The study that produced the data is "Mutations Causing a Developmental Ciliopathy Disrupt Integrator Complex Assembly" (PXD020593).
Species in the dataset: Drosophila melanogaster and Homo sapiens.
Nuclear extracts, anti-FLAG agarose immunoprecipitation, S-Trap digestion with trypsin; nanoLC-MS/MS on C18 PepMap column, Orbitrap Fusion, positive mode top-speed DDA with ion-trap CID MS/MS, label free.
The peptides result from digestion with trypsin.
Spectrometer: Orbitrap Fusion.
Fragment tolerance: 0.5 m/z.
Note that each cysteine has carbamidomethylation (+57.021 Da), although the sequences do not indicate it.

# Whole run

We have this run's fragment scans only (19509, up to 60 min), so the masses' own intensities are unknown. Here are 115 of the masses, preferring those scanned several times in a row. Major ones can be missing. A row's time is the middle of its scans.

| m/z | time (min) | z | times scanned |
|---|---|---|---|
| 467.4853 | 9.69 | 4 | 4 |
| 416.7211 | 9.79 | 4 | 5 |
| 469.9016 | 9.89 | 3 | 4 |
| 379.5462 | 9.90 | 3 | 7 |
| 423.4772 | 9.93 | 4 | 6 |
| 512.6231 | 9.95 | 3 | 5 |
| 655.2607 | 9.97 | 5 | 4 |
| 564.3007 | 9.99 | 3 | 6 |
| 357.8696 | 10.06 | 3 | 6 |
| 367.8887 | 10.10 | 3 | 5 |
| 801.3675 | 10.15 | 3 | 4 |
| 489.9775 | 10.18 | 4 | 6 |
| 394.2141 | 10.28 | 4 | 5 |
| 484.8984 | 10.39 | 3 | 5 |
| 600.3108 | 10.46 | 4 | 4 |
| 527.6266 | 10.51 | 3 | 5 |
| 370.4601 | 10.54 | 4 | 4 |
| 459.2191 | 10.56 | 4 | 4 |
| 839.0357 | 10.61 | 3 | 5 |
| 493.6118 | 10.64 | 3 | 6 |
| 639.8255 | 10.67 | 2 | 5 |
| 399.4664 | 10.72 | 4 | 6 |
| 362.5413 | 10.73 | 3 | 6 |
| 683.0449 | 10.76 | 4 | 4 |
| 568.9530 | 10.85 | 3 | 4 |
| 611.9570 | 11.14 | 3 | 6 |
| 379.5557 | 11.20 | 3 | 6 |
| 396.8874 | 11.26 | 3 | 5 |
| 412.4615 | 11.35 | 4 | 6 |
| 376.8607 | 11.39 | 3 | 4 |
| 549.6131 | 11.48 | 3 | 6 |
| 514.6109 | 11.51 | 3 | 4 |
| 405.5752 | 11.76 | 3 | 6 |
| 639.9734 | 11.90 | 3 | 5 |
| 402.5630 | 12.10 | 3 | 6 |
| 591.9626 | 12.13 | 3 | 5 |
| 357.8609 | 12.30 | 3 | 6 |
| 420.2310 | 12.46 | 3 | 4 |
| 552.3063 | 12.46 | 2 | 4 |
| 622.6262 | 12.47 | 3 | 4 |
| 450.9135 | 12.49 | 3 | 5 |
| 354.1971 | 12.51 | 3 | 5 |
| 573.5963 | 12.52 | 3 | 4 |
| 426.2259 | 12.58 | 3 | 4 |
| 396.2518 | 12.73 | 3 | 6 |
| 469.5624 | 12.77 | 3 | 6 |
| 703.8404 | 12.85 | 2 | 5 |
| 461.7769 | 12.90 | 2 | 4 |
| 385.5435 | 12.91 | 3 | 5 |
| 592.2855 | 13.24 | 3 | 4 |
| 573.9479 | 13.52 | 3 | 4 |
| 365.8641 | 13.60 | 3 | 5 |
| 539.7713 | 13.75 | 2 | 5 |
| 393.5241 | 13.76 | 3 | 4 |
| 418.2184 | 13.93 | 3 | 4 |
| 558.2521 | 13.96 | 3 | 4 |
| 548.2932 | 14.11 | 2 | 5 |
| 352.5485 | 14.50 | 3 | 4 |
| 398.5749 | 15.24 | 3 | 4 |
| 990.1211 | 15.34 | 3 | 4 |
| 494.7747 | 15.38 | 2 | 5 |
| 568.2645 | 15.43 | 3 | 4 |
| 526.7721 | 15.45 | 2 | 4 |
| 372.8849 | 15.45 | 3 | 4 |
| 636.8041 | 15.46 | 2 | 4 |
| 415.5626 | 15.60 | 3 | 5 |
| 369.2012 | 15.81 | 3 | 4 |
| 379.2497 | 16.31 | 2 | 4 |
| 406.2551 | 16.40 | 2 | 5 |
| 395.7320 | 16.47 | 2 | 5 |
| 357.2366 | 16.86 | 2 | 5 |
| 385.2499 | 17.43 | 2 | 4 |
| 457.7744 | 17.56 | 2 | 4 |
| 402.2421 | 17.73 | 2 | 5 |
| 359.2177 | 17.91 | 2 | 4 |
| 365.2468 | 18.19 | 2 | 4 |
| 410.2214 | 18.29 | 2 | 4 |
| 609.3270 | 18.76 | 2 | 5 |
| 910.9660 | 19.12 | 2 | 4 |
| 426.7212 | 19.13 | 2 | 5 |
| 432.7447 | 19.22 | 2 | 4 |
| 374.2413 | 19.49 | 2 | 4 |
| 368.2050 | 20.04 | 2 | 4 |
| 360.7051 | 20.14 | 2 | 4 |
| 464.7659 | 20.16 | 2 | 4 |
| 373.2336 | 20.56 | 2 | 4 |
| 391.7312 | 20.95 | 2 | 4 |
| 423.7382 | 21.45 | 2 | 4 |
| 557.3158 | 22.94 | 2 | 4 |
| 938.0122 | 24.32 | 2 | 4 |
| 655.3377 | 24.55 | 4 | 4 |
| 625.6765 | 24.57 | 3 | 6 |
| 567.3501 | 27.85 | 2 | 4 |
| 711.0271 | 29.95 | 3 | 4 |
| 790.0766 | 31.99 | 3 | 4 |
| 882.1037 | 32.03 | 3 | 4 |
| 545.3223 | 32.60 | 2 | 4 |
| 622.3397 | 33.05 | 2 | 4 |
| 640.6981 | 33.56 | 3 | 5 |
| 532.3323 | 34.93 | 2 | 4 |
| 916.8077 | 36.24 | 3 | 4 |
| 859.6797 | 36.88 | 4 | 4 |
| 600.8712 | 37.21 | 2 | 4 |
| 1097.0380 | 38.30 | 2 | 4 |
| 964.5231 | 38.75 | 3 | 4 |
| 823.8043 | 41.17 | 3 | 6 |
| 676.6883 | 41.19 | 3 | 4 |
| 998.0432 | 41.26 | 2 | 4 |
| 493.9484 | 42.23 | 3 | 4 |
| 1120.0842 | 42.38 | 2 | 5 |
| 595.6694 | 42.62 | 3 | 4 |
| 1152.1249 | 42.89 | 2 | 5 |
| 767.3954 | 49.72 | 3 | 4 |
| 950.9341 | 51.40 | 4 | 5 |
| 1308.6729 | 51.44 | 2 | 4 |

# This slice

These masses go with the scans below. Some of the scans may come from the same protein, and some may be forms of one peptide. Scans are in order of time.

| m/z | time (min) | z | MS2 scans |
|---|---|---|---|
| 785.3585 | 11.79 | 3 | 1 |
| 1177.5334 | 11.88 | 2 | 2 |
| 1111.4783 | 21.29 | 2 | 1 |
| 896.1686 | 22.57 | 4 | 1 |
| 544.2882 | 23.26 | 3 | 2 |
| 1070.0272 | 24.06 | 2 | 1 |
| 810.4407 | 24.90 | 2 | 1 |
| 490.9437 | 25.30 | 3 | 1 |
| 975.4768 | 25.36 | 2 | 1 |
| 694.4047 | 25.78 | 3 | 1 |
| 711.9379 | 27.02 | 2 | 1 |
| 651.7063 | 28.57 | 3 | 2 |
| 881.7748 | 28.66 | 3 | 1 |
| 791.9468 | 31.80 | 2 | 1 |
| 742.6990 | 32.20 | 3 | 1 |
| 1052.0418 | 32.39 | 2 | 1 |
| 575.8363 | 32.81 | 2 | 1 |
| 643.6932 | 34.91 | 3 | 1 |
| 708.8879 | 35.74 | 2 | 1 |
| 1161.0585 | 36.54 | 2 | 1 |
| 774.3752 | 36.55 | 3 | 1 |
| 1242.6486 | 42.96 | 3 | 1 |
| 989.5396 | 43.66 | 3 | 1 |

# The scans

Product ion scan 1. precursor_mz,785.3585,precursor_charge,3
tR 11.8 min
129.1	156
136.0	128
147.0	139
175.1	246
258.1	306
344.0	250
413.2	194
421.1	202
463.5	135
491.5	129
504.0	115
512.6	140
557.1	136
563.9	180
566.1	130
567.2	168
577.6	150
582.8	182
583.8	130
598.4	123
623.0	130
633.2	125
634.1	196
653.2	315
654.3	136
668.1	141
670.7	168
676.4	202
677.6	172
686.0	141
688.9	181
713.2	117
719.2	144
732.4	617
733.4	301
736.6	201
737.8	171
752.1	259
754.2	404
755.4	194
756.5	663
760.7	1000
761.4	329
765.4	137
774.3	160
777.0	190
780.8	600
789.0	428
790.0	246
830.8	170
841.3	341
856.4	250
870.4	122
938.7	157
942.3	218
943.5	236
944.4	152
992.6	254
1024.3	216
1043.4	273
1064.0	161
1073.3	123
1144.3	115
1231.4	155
Ions assigned: 147.0 [y1], 566.1 [y6], 653.2 [y7], 754.2 [y8], 841.3 [y9], 942.3 [y10], 1043.4 [y11], 1144.3 [y12], 1231.4 [y13], 567.2 [b5], 668.1 [b6], 1024.3 [b9], 258.1 [b3-H2O], 421.1 [b4-H2O or y9²⁺], 136.0 [imm(Y)], 654.3 [y7 M+1], 755.4 [y8 M+1]
Interpretation: SSTYQTNQNVSTTTSTSTSSSGK
Probability correct: 99%
Could also be: none in contention

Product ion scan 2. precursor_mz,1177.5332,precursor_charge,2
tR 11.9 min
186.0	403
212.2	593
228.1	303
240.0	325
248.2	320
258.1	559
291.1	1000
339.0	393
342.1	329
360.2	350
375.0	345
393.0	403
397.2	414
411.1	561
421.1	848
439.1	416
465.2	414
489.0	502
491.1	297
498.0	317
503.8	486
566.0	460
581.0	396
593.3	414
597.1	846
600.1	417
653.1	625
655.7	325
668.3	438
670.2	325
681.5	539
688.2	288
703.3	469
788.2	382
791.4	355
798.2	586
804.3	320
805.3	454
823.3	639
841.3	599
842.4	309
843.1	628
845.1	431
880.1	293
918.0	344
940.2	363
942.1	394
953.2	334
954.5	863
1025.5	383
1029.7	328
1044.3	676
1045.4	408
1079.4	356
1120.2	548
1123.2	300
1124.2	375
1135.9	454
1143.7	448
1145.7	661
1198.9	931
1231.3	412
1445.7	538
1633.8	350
Same neutral mass as scan 1, at another charge and at about the same time. Shared peaks include that scan's b6, y6, y7, y9, y10 and y13.
Ions assigned: 291.1 [y3], 465.2 [y5], 566.0 [y6], 653.1 [y7], 841.3 [y9], 942.1 [y10], 1231.3 [y13], 439.1 [b4], 668.3 [b6], 1123.2 [b10], 186.0 [y2-H2O], 421.1 [b4-H2O], 248.2 [a3], 842.4 [y9 M+1]
Interpretation: SSTYQTNQNVSTTTSTSTSSSGK
Probability correct: 90%
Could also be: none in contention

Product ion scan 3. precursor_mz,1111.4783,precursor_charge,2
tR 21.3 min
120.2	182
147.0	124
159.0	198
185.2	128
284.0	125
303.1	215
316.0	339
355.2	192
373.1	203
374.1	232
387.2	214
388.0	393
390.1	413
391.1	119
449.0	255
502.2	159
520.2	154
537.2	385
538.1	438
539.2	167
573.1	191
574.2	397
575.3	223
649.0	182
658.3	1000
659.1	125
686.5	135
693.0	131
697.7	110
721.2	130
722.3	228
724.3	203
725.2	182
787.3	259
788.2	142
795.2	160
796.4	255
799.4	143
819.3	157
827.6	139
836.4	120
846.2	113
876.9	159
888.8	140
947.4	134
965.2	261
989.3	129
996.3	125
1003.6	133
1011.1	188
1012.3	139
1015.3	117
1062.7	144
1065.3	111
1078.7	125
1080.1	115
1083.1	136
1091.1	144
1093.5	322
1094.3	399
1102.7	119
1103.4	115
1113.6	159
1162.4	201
Ions assigned: 303.1 [y2], 658.3 [y5], 787.3 [y6], 1015.3 [y8], 1162.4 [y9], 502.2 [b5], 284.0 [b3-H2O], 799.4 [b8-H2O], 159.0 [a2], 373.1 [a4], 1102.7 [prec-H2O²⁺], 120.2 [imm(F)], 659.1 [y5 M+1], 788.2 [y6 M+1]
Interpretation: EGDVTSNNDQFDLEPEEQR
Probability correct: 90%
Could also be: none in contention

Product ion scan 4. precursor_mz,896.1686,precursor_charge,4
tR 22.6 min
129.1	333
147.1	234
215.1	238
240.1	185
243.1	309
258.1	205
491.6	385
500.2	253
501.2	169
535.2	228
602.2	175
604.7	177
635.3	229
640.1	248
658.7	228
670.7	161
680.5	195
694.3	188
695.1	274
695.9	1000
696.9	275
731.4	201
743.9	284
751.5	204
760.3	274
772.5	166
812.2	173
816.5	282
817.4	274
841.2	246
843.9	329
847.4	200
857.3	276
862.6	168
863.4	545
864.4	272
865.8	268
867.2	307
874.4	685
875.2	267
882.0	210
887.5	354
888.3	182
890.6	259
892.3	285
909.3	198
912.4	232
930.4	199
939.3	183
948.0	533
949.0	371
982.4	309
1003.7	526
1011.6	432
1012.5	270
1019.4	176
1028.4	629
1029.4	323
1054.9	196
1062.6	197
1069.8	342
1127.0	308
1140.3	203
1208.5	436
Ions assigned: 147.1 [y1], 535.2 [y4], 695.9 [y11²⁺], 760.3 [y12²⁺], 874.4 [y14²⁺], 948.0 [y15²⁺], 1069.8 [y17²⁺], 1127.0 [y18²⁺], 243.1 [b2], 500.2 [b4], 129.1 [y1-H2O], 258.1 [y2-NH3], 912.4 [b8-NH3], 215.1 [a2], 751.5 [y6 or y18³⁺], 1028.4 [b9 or y26³⁺]
Interpretation: LEQEKEGDVTSNNDQFDLEPEEQRTDFLQK
Probability correct: 90%
Could also be: none in contention

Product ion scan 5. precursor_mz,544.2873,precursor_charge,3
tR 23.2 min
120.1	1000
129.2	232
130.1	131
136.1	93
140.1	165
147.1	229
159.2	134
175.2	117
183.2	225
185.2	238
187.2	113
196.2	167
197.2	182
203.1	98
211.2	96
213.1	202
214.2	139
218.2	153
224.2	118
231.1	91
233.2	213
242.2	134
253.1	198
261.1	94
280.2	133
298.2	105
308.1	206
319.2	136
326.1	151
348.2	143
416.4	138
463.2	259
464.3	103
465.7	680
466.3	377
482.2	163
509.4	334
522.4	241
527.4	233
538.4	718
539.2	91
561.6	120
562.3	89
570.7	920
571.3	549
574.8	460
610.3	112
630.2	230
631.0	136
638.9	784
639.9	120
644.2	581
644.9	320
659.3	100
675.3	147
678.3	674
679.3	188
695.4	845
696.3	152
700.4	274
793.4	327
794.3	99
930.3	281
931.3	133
Ions assigned: 147.1 [y1], 218.2 [y2], 319.2 [y3], 482.2 [y4], 678.3 [y6], 793.4 [y7], 930.3 [y8], 465.7 [y8²⁺], 522.4 [y9²⁺], 570.7 [y10²⁺], 644.2 [y11²⁺], 231.1 [b2], 326.1 [b3-H2O], 203.1 [a2], 538.4 [prec-H2O³⁺], 120.1 [imm(F)], 136.1 [imm(Y)], 679.3 [y6 M+1], 794.3 [y7 M+1], 931.3 [y8 M+1]
Interpretation: ETIFPLHDPVYTAK
Probability correct: 99%
Could also be: none in contention

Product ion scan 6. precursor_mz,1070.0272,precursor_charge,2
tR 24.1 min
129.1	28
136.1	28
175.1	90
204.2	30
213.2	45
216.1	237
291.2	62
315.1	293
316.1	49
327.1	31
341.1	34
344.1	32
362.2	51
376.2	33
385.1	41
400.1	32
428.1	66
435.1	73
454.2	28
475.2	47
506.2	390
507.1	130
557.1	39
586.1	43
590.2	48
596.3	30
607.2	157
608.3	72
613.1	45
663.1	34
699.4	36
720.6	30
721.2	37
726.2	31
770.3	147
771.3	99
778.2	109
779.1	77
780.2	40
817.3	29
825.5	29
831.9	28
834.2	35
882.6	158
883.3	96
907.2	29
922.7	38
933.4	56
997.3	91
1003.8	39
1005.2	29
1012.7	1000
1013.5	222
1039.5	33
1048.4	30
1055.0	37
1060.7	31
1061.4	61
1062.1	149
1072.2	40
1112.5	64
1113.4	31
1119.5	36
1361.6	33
Ions assigned: 175.1 [y1], 506.2 [y4], 607.2 [y5], 770.3 [y6], 997.3 [y8], 1112.5 [y9], 216.1 [b2], 315.1 [b3], 428.1 [b4], 613.1 [b6], 590.2 [y5-NH3], 596.3 [b6-NH3], 400.1 [a4], 699.4 [a7], 136.1 [imm(Y)], 507.1 [y4 M+1], 608.3 [y5 M+1], 1113.4 [y9 M+1]
Interpretation: SQVIQGNNSVDNIYTPSFR
Probability correct: 99%
Could also be: none in contention

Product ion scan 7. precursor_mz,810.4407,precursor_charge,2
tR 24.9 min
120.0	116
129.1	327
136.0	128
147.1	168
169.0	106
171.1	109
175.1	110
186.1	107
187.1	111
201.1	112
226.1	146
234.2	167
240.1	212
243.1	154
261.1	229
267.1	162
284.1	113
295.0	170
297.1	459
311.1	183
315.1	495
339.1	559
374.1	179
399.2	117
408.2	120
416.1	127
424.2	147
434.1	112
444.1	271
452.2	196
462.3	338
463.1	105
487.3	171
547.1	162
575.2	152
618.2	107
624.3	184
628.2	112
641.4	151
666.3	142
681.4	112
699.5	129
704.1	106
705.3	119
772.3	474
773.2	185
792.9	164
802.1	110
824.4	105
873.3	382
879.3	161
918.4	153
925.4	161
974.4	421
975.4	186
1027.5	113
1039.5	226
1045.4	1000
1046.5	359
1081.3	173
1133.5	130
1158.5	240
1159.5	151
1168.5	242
Ions assigned: 147.1 [y1], 261.1 [y2], 374.1 [y3], 487.3 [y4], 624.3 [y5], 824.4 [y7], 925.4 [y8], 1039.5 [y9], 1168.5 [y10], 641.4 [y11²⁺], 240.1 [b2], 339.1 [b3], 452.2 [b4], 1133.5 [b10], 129.1 [y1-H2O], 243.1 [y2-H2O], 434.1 [b4-H2O], 311.1 [a3], 424.2 [a4]
Interpretation: [-17.0265]-QQVLENTSLHIINK
Probability correct: 99%
Could also be: none in contention

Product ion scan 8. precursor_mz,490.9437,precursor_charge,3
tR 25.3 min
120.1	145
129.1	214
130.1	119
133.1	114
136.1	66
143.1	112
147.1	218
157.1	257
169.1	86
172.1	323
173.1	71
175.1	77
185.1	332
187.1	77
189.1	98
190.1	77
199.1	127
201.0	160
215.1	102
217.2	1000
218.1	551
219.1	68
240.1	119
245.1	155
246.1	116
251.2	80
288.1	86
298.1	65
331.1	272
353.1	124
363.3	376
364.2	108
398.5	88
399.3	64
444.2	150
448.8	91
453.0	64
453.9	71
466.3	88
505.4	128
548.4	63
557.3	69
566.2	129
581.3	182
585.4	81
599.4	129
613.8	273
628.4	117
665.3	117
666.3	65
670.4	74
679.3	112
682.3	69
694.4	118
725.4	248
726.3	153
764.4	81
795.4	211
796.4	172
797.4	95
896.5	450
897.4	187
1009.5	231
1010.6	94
Ions assigned: 147.1 [y1], 218.1 [y2], 331.1 [y3], 444.2 [y4], 581.3 [y5], 694.4 [y6], 795.4 [y7], 398.5 [y7²⁺], 896.5 [y8], 448.8 [y8²⁺], 1009.5 [y9], 585.4 [y10²⁺], 613.8 [y11²⁺], 670.4 [y12²⁺], 245.1 [b2], 201.0 [y2-NH3], 217.2 [a2], 505.4 [y9²⁺ or b9-H2O²⁺], 897.4 [y8 M+1], 1010.6 [y9 M+1]
Interpretation: MLGCITTLHLLAK
Probability correct: 99%
Could also be: none in contention

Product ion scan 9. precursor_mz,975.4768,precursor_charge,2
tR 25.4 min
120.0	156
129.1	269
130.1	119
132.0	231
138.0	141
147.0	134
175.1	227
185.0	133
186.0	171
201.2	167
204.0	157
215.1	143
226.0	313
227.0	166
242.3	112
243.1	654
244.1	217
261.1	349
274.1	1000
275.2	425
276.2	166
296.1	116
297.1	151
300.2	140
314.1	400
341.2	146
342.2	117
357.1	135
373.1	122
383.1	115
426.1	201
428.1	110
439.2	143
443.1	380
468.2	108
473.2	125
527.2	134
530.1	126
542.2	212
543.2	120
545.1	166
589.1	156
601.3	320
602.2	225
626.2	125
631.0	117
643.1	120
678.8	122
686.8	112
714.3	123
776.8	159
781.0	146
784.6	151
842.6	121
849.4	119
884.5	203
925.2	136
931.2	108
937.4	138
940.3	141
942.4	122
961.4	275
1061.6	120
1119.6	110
Ions assigned: 147.0 [y1], 261.1 [y2], 473.2 [y4], 601.3 [y6], 714.3 [y7], 961.4 [y9], 243.1 [b2], 314.1 [b3], 443.1 [b4], 542.2 [b5], 129.1 [y1-H2O], 226.0 [b2-NH3], 296.1 [b3-H2O], 297.1 [b3-NH3], 426.1 [b4-NH3], 626.2 [b6-NH3], 215.1 [a2]
Interpretation: NQAEVTSCVSCLGALVNK
Probability correct: 99%
Could also be: none in contention

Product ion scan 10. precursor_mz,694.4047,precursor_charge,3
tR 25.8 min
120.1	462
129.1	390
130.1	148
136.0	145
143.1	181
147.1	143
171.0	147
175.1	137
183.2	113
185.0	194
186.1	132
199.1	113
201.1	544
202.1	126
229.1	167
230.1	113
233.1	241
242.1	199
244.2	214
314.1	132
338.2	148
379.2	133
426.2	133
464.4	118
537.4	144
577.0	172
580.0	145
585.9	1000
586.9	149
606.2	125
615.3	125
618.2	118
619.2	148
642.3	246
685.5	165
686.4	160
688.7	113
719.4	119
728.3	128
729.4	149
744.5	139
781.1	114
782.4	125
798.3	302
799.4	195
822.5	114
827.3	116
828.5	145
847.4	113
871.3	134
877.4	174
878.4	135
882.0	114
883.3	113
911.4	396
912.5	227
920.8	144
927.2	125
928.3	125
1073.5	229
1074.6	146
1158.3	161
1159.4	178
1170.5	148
Ions assigned: 147.1 [y1], 244.2 [y2], 606.2 [y5], 719.4 [y6], 847.4 [y7], 1073.5 [y9], 537.4 [y9²⁺], 1170.5 [y10], 585.9 [y10²⁺], 642.3 [y11²⁺], 728.3 [y13²⁺], 828.5 [y15²⁺], 242.1 [b2], 426.2 [b4], 798.3 [b8], 911.4 [b9], 129.1 [y1-H2O], 729.4 [b14-H2O²⁺], 120.1 [imm(F)], 799.4 [b8 M+1], 912.5 [b9 M+1], 1074.6 [y9 M+1]
Interpretation: KLAISIGDIPPEQIFSKPK
Probability correct: 99%
Could also be: none in contention

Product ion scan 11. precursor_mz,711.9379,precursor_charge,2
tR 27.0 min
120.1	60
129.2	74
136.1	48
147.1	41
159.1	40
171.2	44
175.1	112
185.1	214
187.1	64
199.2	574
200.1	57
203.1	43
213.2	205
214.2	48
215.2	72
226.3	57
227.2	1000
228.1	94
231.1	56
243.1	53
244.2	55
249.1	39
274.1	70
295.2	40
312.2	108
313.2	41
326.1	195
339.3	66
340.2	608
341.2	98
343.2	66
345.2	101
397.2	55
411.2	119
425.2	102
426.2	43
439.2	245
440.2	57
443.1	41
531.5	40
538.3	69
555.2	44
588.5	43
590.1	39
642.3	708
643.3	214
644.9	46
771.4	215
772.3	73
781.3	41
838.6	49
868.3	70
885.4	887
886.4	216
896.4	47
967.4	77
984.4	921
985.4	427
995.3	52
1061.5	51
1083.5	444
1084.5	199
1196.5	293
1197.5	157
Ions assigned: 175.1 [y1], 274.1 [y2], 345.2 [y3], 642.3 [y6], 771.4 [y7], 885.4 [y8], 443.1 [y8²⁺], 984.4 [y9], 1083.5 [y10], 1196.5 [y11], 227.2 [b2], 340.2 [b3], 439.2 [b4], 538.3 [b5], 781.3 [b7], 868.3 [y8-NH3], 967.4 [y9-NH3], 1061.5 [b10-NH3], 199.2 [a2], 312.2 [a3], 411.2 [a4], 643.3 [y6 M+1], 772.3 [y7 M+1], 886.4 [y8 M+1], 985.4 [y9 M+1], 1084.5 [y10 M+1], 1197.5 [y11 M+1]
Interpretation: IILVVNEPSIAVR
Probability correct: 99%
Could also be: none in contention

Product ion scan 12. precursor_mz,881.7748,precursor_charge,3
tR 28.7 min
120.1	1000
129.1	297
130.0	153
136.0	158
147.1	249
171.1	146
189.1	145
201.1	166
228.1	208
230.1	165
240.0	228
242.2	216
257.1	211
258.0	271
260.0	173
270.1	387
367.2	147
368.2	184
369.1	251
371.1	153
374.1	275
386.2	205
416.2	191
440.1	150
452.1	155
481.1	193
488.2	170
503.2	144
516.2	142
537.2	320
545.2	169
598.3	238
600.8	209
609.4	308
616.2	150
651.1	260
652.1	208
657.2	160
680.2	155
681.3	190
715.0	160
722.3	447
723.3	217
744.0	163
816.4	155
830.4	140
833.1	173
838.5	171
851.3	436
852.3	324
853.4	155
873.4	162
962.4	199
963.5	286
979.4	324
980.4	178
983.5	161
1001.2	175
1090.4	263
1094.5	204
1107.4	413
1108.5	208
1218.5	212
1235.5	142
Ions assigned: 147.1 [y1], 374.1 [y3], 537.2 [y4], 651.1 [y5], 722.3 [y6], 851.3 [y7], 979.4 [y8], 1107.4 [y9], 1235.5 [y10], 189.1 [b2], 416.2 [b4], 503.2 [b5], 616.2 [b6], 873.4 [b8], 962.4 [y8-NH3], 1218.5 [y10-NH3], 171.1 [b2-H2O], 270.1 [b3-H2O], 598.3 [b6-H2O], 260.0 [y2 or a3], 120.1 [imm(F)], 136.0 [imm(Y)], 723.3 [y6 M+1], 980.4 [y8 M+1], 1108.5 [y9 M+1]
Interpretation: STVQSIQEQFFIQQQEANYNLK
Probability correct: 99%
Could also be: none in contention

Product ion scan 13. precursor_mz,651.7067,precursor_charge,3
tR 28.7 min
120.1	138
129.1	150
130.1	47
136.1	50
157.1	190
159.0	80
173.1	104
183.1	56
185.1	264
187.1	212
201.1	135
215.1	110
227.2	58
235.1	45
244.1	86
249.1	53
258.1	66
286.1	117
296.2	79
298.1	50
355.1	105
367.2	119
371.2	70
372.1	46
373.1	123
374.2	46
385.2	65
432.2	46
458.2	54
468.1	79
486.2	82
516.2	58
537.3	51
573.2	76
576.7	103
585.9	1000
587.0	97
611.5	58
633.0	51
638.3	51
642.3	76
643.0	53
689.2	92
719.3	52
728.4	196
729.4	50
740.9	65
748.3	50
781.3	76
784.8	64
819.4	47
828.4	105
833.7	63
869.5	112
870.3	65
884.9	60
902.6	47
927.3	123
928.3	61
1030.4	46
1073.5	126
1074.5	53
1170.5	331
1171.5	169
Relative to scan 10, the neutral mass is about 128.09 Da lighter. Recurring here: that scan's y2, y9, y10, y10²⁺, y13²⁺ and y15²⁺. Moved by the same mass: that scan's b4 to 298.1 (b3 here).
Ions assigned: 244.1 [y2], 1073.5 [y9], 1170.5 [y10], 585.9 [y10²⁺], 728.4 [y13²⁺], 486.2 [y13³⁺], 784.8 [y14²⁺], 828.4 [y15²⁺], 884.9 [y16²⁺], 185.1 [b2], 298.1 [b3], 385.2 [b4], 129.1 [y1-H2O], 227.2 [y2-NH3], 355.1 [y3-NH3], 576.7 [y10-H2O²⁺], 367.2 [b4-H2O], 157.1 [a2], 120.1 [imm(F)], 1074.5 [y9 M+1], 1171.5 [y10 M+1]
Interpretation: LAISIGDIPPEQIFSKPK
Probability correct: 99%
Could also be: none in contention

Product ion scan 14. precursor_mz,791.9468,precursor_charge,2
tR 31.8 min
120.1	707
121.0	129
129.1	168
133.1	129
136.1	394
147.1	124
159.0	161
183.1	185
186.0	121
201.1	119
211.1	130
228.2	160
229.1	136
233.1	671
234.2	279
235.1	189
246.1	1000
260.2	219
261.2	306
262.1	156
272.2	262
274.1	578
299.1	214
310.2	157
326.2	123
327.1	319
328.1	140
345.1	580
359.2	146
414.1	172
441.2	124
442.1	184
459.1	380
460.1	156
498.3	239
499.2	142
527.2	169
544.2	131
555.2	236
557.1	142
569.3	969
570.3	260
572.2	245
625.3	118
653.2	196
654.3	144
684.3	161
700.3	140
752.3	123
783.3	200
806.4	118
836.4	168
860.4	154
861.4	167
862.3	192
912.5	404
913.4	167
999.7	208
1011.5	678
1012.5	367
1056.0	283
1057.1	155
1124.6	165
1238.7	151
Ions assigned: 147.1 [y1], 260.2 [y2], 359.2 [y3], 569.3 [y5], 684.3 [y6], 912.5 [y8], 1011.5 [y9], 1124.6 [y10], 1238.7 [y11], 274.1 [b2], 345.1 [b3], 459.1 [b4], 572.2 [b5], 129.1 [y1-H2O], 327.1 [b3-H2O], 442.1 [b4-NH3], 555.2 [b5-NH3], 653.2 [b6-H2O], 133.1 [a1], 246.1 [a2], 544.2 [a5], 460.1 [b4 M+1], 570.3 [y5 M+1], 913.4 [y8 M+1], 1012.5 [y9 M+1]
Interpretation: CLANIVEVDPLVLK
Probability correct: 99%
Could also be: none in contention

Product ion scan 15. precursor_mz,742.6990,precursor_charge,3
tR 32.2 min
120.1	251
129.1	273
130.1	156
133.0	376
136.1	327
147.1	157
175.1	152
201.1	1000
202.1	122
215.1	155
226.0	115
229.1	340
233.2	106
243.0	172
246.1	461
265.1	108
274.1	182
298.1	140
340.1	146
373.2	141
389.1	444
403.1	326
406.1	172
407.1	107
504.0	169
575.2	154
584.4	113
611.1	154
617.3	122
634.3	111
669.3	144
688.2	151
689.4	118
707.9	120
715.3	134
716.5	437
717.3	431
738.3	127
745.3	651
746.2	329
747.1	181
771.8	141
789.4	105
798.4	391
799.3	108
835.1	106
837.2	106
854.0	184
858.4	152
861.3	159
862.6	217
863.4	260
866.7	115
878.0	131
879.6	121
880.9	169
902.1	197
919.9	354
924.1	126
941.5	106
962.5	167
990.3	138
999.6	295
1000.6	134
Ions assigned: 147.1 [y1], 246.1 [y2], 406.1 [y3], 745.3 [y6], 373.2 [y6²⁺], 858.4 [y7], 611.1 [y10²⁺], 716.5 [y12²⁺], 798.4 [y13²⁺], 919.9 [y15²⁺], 999.6 [y16²⁺], 229.1 [b2], 389.1 [b3], 129.1 [y1-H2O], 201.1 [a2], 863.4 [y14²⁺ or a7], 120.1 [imm(F)], 136.1 [imm(Y)], 746.2 [y6 M+1]
Interpretation: DICLEYPDFSKIPEICVK
Probability correct: 99%
Could also be: none in contention

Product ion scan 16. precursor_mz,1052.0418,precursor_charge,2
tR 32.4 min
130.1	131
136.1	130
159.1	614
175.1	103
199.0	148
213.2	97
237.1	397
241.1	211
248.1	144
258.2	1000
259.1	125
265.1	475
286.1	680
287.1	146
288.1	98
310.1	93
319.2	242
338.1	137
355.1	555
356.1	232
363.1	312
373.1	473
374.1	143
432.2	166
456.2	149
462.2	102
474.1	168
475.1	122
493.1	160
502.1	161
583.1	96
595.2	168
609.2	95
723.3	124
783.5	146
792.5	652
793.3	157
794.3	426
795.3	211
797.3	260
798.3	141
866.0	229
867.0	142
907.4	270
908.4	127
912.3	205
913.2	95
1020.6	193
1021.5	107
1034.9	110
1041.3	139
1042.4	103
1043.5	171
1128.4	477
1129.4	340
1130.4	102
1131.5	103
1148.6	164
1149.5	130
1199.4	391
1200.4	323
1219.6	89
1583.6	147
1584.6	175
Ions assigned: 248.1 [y2], 319.2 [y3], 432.2 [y4], 595.2 [y5], 723.3 [y6], 794.3 [y7], 907.4 [y8], 1020.6 [y9], 1148.6 [y10], 1219.6 [y11], 265.1 [b2], 493.1 [b4], 130.1 [y1-NH3], 237.1 [a2], 136.1 [imm(Y)], 795.3 [y7 M+1], 908.4 [y8 M+1], 1021.5 [y9 M+1], 1149.5 [y10 M+1]
Interpretation: TYIDYNNAQLIAQYLATK
Probability correct: 99%
Could also be: none in contention

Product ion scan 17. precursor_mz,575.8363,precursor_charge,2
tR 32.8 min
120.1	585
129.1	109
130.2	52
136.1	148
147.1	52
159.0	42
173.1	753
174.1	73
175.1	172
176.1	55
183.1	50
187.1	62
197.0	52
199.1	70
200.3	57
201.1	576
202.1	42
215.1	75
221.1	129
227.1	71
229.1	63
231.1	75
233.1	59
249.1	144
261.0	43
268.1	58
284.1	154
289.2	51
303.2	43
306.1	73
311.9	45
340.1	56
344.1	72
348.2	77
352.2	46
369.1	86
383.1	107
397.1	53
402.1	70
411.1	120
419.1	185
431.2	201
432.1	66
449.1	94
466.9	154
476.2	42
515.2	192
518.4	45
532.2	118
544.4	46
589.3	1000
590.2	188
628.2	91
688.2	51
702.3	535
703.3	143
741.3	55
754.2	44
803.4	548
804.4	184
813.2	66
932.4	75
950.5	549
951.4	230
Ions assigned: 175.1 [y1], 306.1 [y2], 419.1 [y3], 589.3 [y5], 702.3 [y6], 803.4 [y7], 950.5 [y8], 201.1 [b2], 348.2 [b3], 449.1 [b4], 515.2 [y4-NH3], 932.4 [y8-H2O], 466.9 [y8-H2O²⁺], 183.1 [b2-H2O], 431.2 [b4-H2O], 173.1 [a2], 532.2 [y4 or y9²⁺], 120.1 [imm(F)], 590.2 [y5 M+1], 703.3 [y6 M+1], 804.4 [y7 M+1], 951.4 [y8 M+1]
Interpretation: SLFTIGILMR
Probability correct: 99%
Could also be: none in contention

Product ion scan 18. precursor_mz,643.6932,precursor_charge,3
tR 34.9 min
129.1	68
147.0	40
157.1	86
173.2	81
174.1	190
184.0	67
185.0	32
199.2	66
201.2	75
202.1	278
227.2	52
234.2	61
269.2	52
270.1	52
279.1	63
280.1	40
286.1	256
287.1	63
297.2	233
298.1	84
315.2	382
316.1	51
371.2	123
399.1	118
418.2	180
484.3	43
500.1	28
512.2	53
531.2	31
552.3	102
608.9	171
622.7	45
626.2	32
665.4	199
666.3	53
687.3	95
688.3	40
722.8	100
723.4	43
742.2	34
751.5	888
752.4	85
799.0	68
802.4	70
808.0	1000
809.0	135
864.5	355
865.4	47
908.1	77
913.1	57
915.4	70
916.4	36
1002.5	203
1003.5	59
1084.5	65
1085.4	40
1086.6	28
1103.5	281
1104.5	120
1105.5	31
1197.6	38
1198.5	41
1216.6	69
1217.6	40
Ions assigned: 147.0 [y1], 234.2 [y2], 418.2 [y4], 531.2 [y5], 687.3 [y6], 802.4 [y7], 915.4 [y8], 1002.5 [y9], 1103.5 [y10], 552.3 [y10²⁺], 1216.6 [y11], 608.9 [y11²⁺], 665.4 [y12²⁺], 722.8 [y13²⁺], 751.5 [y14²⁺], 808.0 [y15²⁺], 864.5 [y16²⁺], 908.1 [y17²⁺], 202.1 [b2], 315.2 [b3], 129.1 [y1-H2O], 799.0 [y15-H2O²⁺], 184.0 [b2-H2O], 297.2 [b3-H2O], 174.1 [a2], 688.3 [y6 M+1], 916.4 [y8 M+1], 1003.5 [y9 M+1], 1104.5 [y10 M+1], 1217.6 [y11 M+1]
Interpretation: NSILGDILTSIDRLPSSK
Probability correct: 99%
Could also be: none in contention

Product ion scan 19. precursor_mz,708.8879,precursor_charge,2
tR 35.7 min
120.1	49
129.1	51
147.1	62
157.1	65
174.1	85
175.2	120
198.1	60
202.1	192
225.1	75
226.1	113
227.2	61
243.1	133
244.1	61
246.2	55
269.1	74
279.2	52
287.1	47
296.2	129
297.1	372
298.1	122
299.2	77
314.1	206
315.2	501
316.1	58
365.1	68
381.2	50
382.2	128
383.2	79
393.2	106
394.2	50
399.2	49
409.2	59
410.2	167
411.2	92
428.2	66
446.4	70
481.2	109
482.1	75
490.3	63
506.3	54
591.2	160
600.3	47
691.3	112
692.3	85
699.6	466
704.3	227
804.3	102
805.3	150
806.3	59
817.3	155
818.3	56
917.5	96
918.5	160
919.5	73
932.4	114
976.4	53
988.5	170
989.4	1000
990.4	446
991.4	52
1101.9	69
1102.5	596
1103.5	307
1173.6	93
Compared with scan 18, this peptide measures about 512.30 Da lighter. The peaks in common include that scan's b2 and b3. Moved by the same mass, divided by the ion's charge: scan 18's y6 to 175.2 (y1 here), y9 to 490.3 (y4 here), y10 to 591.2 (y5 here), y11 to 704.3 (y6 here), y12²⁺ to 409.2 (y7²⁺ here).
Ions assigned: 175.2 [y1], 490.3 [y4], 591.2 [y5], 704.3 [y6], 817.3 [y7], 409.2 [y7²⁺], 932.4 [y8], 989.4 [y9], 1102.5 [y10], 202.1 [b2], 315.2 [b3], 428.2 [b4], 600.3 [b6], 157.1 [y1-H2O], 297.1 [b3-H2O], 410.2 [b4-H2O], 174.1 [a2], 287.1 [a3], 699.6 [prec-H2O²⁺], 818.3 [y7 M+1], 990.4 [y9 M+1], 1103.5 [y10 M+1]
Interpretation: NSILGDILTSIDR
Probability correct: 99%
Could also be: none in contention

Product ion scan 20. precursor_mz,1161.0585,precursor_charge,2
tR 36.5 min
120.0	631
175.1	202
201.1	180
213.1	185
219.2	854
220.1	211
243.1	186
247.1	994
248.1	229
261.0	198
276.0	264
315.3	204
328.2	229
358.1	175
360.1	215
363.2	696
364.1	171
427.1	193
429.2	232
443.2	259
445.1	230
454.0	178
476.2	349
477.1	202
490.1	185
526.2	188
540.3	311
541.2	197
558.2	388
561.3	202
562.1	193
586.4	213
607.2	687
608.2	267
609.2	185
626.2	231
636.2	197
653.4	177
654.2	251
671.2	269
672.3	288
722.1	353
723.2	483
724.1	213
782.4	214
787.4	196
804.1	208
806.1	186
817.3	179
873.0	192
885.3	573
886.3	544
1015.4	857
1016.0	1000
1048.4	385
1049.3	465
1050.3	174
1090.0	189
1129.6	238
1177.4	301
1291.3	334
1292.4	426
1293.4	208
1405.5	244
Ions assigned: 175.1 [y1], 276.0 [y2], 363.2 [y3], 476.2 [y4], 607.2 [y5], 722.1 [y6], 885.3 [y7], 1048.4 [y8], 1291.3 [y10], 817.3 [y13²⁺], 247.1 [b2], 360.1 [b3], 561.3 [b5], 429.2 [b4-H2O], 671.2 [b6-H2O], 672.3 [b6-NH3], 364.1 [y3 M+1], 608.2 [y5 M+1]
Interpretation: FVLSNQDLIDQYYDMLSTR
Probability correct: 99%
Could also be: none in contention

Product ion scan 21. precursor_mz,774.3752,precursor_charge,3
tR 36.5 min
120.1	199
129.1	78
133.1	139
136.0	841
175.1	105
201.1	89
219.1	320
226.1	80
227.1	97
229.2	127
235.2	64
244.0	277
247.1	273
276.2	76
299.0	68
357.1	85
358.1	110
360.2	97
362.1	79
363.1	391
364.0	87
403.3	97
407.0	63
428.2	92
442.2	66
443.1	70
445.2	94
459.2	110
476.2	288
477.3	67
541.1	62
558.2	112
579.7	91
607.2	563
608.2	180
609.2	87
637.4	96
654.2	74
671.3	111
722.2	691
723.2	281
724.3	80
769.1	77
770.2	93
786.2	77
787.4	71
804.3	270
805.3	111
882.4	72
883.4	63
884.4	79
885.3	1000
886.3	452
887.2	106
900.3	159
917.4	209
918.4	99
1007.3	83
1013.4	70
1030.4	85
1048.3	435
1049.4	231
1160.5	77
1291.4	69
The same neutral mass as scan 20, in a different charge state and at about the same time. Shared peaks include scan 20's y2, y3, y4, y5, y6, y7, y8 and y10.
Ions assigned: 175.1 [y1], 276.2 [y2], 363.1 [y3], 476.2 [y4], 607.2 [y5], 722.2 [y6], 362.1 [y6²⁺], 885.3 [y7], 443.1 [y7²⁺], 1048.3 [y8], 1291.4 [y10], 247.1 [b2], 360.2 [b3], 804.3 [b7], 917.4 [b8], 579.7 [y9-H2O²⁺], 229.2 [b2-H2O], 671.3 [b6-H2O], 786.2 [b7-H2O], 900.3 [b8-NH3], 1013.4 [b9-NH3], 219.1 [a2], 459.2 [y4-NH3 or b8²⁺], 637.4 [b11²⁺ or y10-H2O²⁺], 1030.4 [b9 or y8-H2O], 120.1 [imm(F)], 136.0 [imm(Y)], 364.0 [y3 M+1], 477.3 [y4 M+1], 608.2 [y5 M+1], 723.2 [y6 M+1], 805.3 [b7 M+1], 886.3 [y7 M+1], 918.4 [b8 M+1], 1049.4 [y8 M+1]
Interpretation: FVLSNQDLIDQYYDMLSTR
Probability correct: 99%
Could also be: none in contention

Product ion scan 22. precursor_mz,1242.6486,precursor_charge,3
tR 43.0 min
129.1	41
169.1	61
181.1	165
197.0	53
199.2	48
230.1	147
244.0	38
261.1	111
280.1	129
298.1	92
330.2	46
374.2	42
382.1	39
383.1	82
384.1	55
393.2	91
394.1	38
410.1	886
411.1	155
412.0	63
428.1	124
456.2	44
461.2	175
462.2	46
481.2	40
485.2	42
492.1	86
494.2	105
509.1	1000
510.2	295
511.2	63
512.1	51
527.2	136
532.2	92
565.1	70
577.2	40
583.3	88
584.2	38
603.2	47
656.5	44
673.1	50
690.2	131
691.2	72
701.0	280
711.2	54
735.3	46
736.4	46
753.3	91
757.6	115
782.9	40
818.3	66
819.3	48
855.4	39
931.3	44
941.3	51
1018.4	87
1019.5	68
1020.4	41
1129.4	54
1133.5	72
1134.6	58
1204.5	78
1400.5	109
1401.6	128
Ions assigned: 261.1 [y2], 374.2 [y3], 461.2 [y4], 532.2 [y5], 603.2 [y6], 818.3 [y8], 1018.4 [y10], 1133.5 [y11], 1204.5 [y12], 1400.5 [y14], 701.0 [y14²⁺], 757.6 [y15²⁺], 1401.6 [y28²⁺], 230.1 [b2], 428.1 [b4], 527.2 [b5], 129.1 [y1-H2O], 244.0 [y2-NH3], 410.1 [b4-H2O], 509.1 [b5-H2O], 462.2 [y4 M+1], 1019.5 [y10 M+1], 1134.6 [y11 M+1]
Interpretation: DNPTVPVTTLAGLTSTSDLLSELPVADSLQSAASLNK
Probability correct: 90%
Could also be: none in contention

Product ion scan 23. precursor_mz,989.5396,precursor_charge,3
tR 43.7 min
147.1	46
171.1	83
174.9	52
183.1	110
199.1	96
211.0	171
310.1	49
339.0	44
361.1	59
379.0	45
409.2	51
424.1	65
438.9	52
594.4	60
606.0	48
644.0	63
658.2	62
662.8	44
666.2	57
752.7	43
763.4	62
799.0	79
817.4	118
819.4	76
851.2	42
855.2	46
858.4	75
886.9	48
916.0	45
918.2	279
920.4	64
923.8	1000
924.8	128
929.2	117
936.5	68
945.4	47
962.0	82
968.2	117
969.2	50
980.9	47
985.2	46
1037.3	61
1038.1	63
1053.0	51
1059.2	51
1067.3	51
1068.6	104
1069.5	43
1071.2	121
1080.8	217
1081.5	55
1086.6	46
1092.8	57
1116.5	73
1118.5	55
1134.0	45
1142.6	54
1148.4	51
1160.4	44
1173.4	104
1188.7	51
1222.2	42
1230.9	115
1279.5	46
Ions assigned: 361.1 [y3], 817.4 [y7], 763.4 [y13²⁺], 799.0 [y14²⁺], 929.2 [y16²⁺], 1037.3 [y18²⁺], 1080.8 [y19²⁺], 1173.4 [y21²⁺], 923.8 [y25³⁺], 199.1 [b2], 409.2 [b4], 171.1 [a2]
Interpretation: VVPLVNNASESFLASLEEHLMLLVVSR
Probability correct: 99%
Could also be: none in contention

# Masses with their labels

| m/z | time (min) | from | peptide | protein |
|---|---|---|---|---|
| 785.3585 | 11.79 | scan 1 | SSTYQTNQNVSTTTSTSTSSSGK | Nipped-B |
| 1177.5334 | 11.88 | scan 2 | SSTYQTNQNVSTTTSTSTSSSGK | Nipped-B |
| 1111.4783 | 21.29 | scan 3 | EGDVTSNNDQFDLEPEEQR | Nipped-B |
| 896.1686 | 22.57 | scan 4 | LEQEKEGDVTSNNDQFDLEPEEQRTDFLQK | Nipped-B |
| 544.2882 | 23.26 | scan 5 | ETIFPLHDPVYTAK | Nipped-B |
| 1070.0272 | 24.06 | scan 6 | SQVIQGNNSVDNIYTPSFR | Nipped-B |
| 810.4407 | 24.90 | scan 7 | [-17.0265]-QQVLENTSLHIINK | Nipped-B |
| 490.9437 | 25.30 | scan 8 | MLGCITTLHLLAK | Nipped-B |
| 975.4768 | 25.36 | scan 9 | NQAEVTSCVSCLGALVNK | Nipped-B |
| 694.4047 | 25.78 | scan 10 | KLAISIGDIPPEQIFSKPK | Nipped-B |
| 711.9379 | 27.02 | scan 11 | IILVVNEPSIAVR | Nipped-B |
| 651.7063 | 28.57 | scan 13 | LAISIGDIPPEQIFSKPK | Nipped-B |
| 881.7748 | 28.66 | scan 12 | STVQSIQEQFFIQQQEANYNLK | Nipped-B |
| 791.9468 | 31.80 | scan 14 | CLANIVEVDPLVLK | Nipped-B |
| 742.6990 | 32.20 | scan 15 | DICLEYPDFSKIPEICVK | Nipped-B |
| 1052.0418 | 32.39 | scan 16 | TYIDYNNAQLIAQYLATK | Nipped-B |
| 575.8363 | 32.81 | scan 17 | SLFTIGILMR | Nipped-B |
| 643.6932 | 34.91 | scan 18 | NSILGDILTSIDRLPSSK | Nipped-B |
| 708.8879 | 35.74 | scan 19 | NSILGDILTSIDR | Nipped-B |
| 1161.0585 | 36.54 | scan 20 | FVLSNQDLIDQYYDMLSTR | Nipped-B |
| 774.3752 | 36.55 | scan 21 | FVLSNQDLIDQYYDMLSTR | Nipped-B |
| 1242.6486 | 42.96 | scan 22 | DNPTVPVTTLAGLTSTSDLLSELPVADSLQSAASLNK | Nipped-B |
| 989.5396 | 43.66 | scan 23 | VVPLVNNASESFLASLEEHLMLLVVSR | Nipped-B |

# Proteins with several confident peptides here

- Scans 1, 2, 3, 4, 5, 6, 7, 8, 9, 10, 11, 12, 13, 14, 15, 16, 17, 18, 19, 20, 21, 22 and 23: 21 peptides of Nipped-B protein (Nipped-B, Q7PLI2, Drosophila melanogaster). These scans cover residues 5-41, 226-247, 324-360, 454-472, 638-651, 741-758, 942-971, 1103-1120, 1134-1146, 1152-1165, 1195-1213, 1231-1248, 1366-1378, 1418-1462, 1486-1504 and 1506-1515 of its 2077 residues.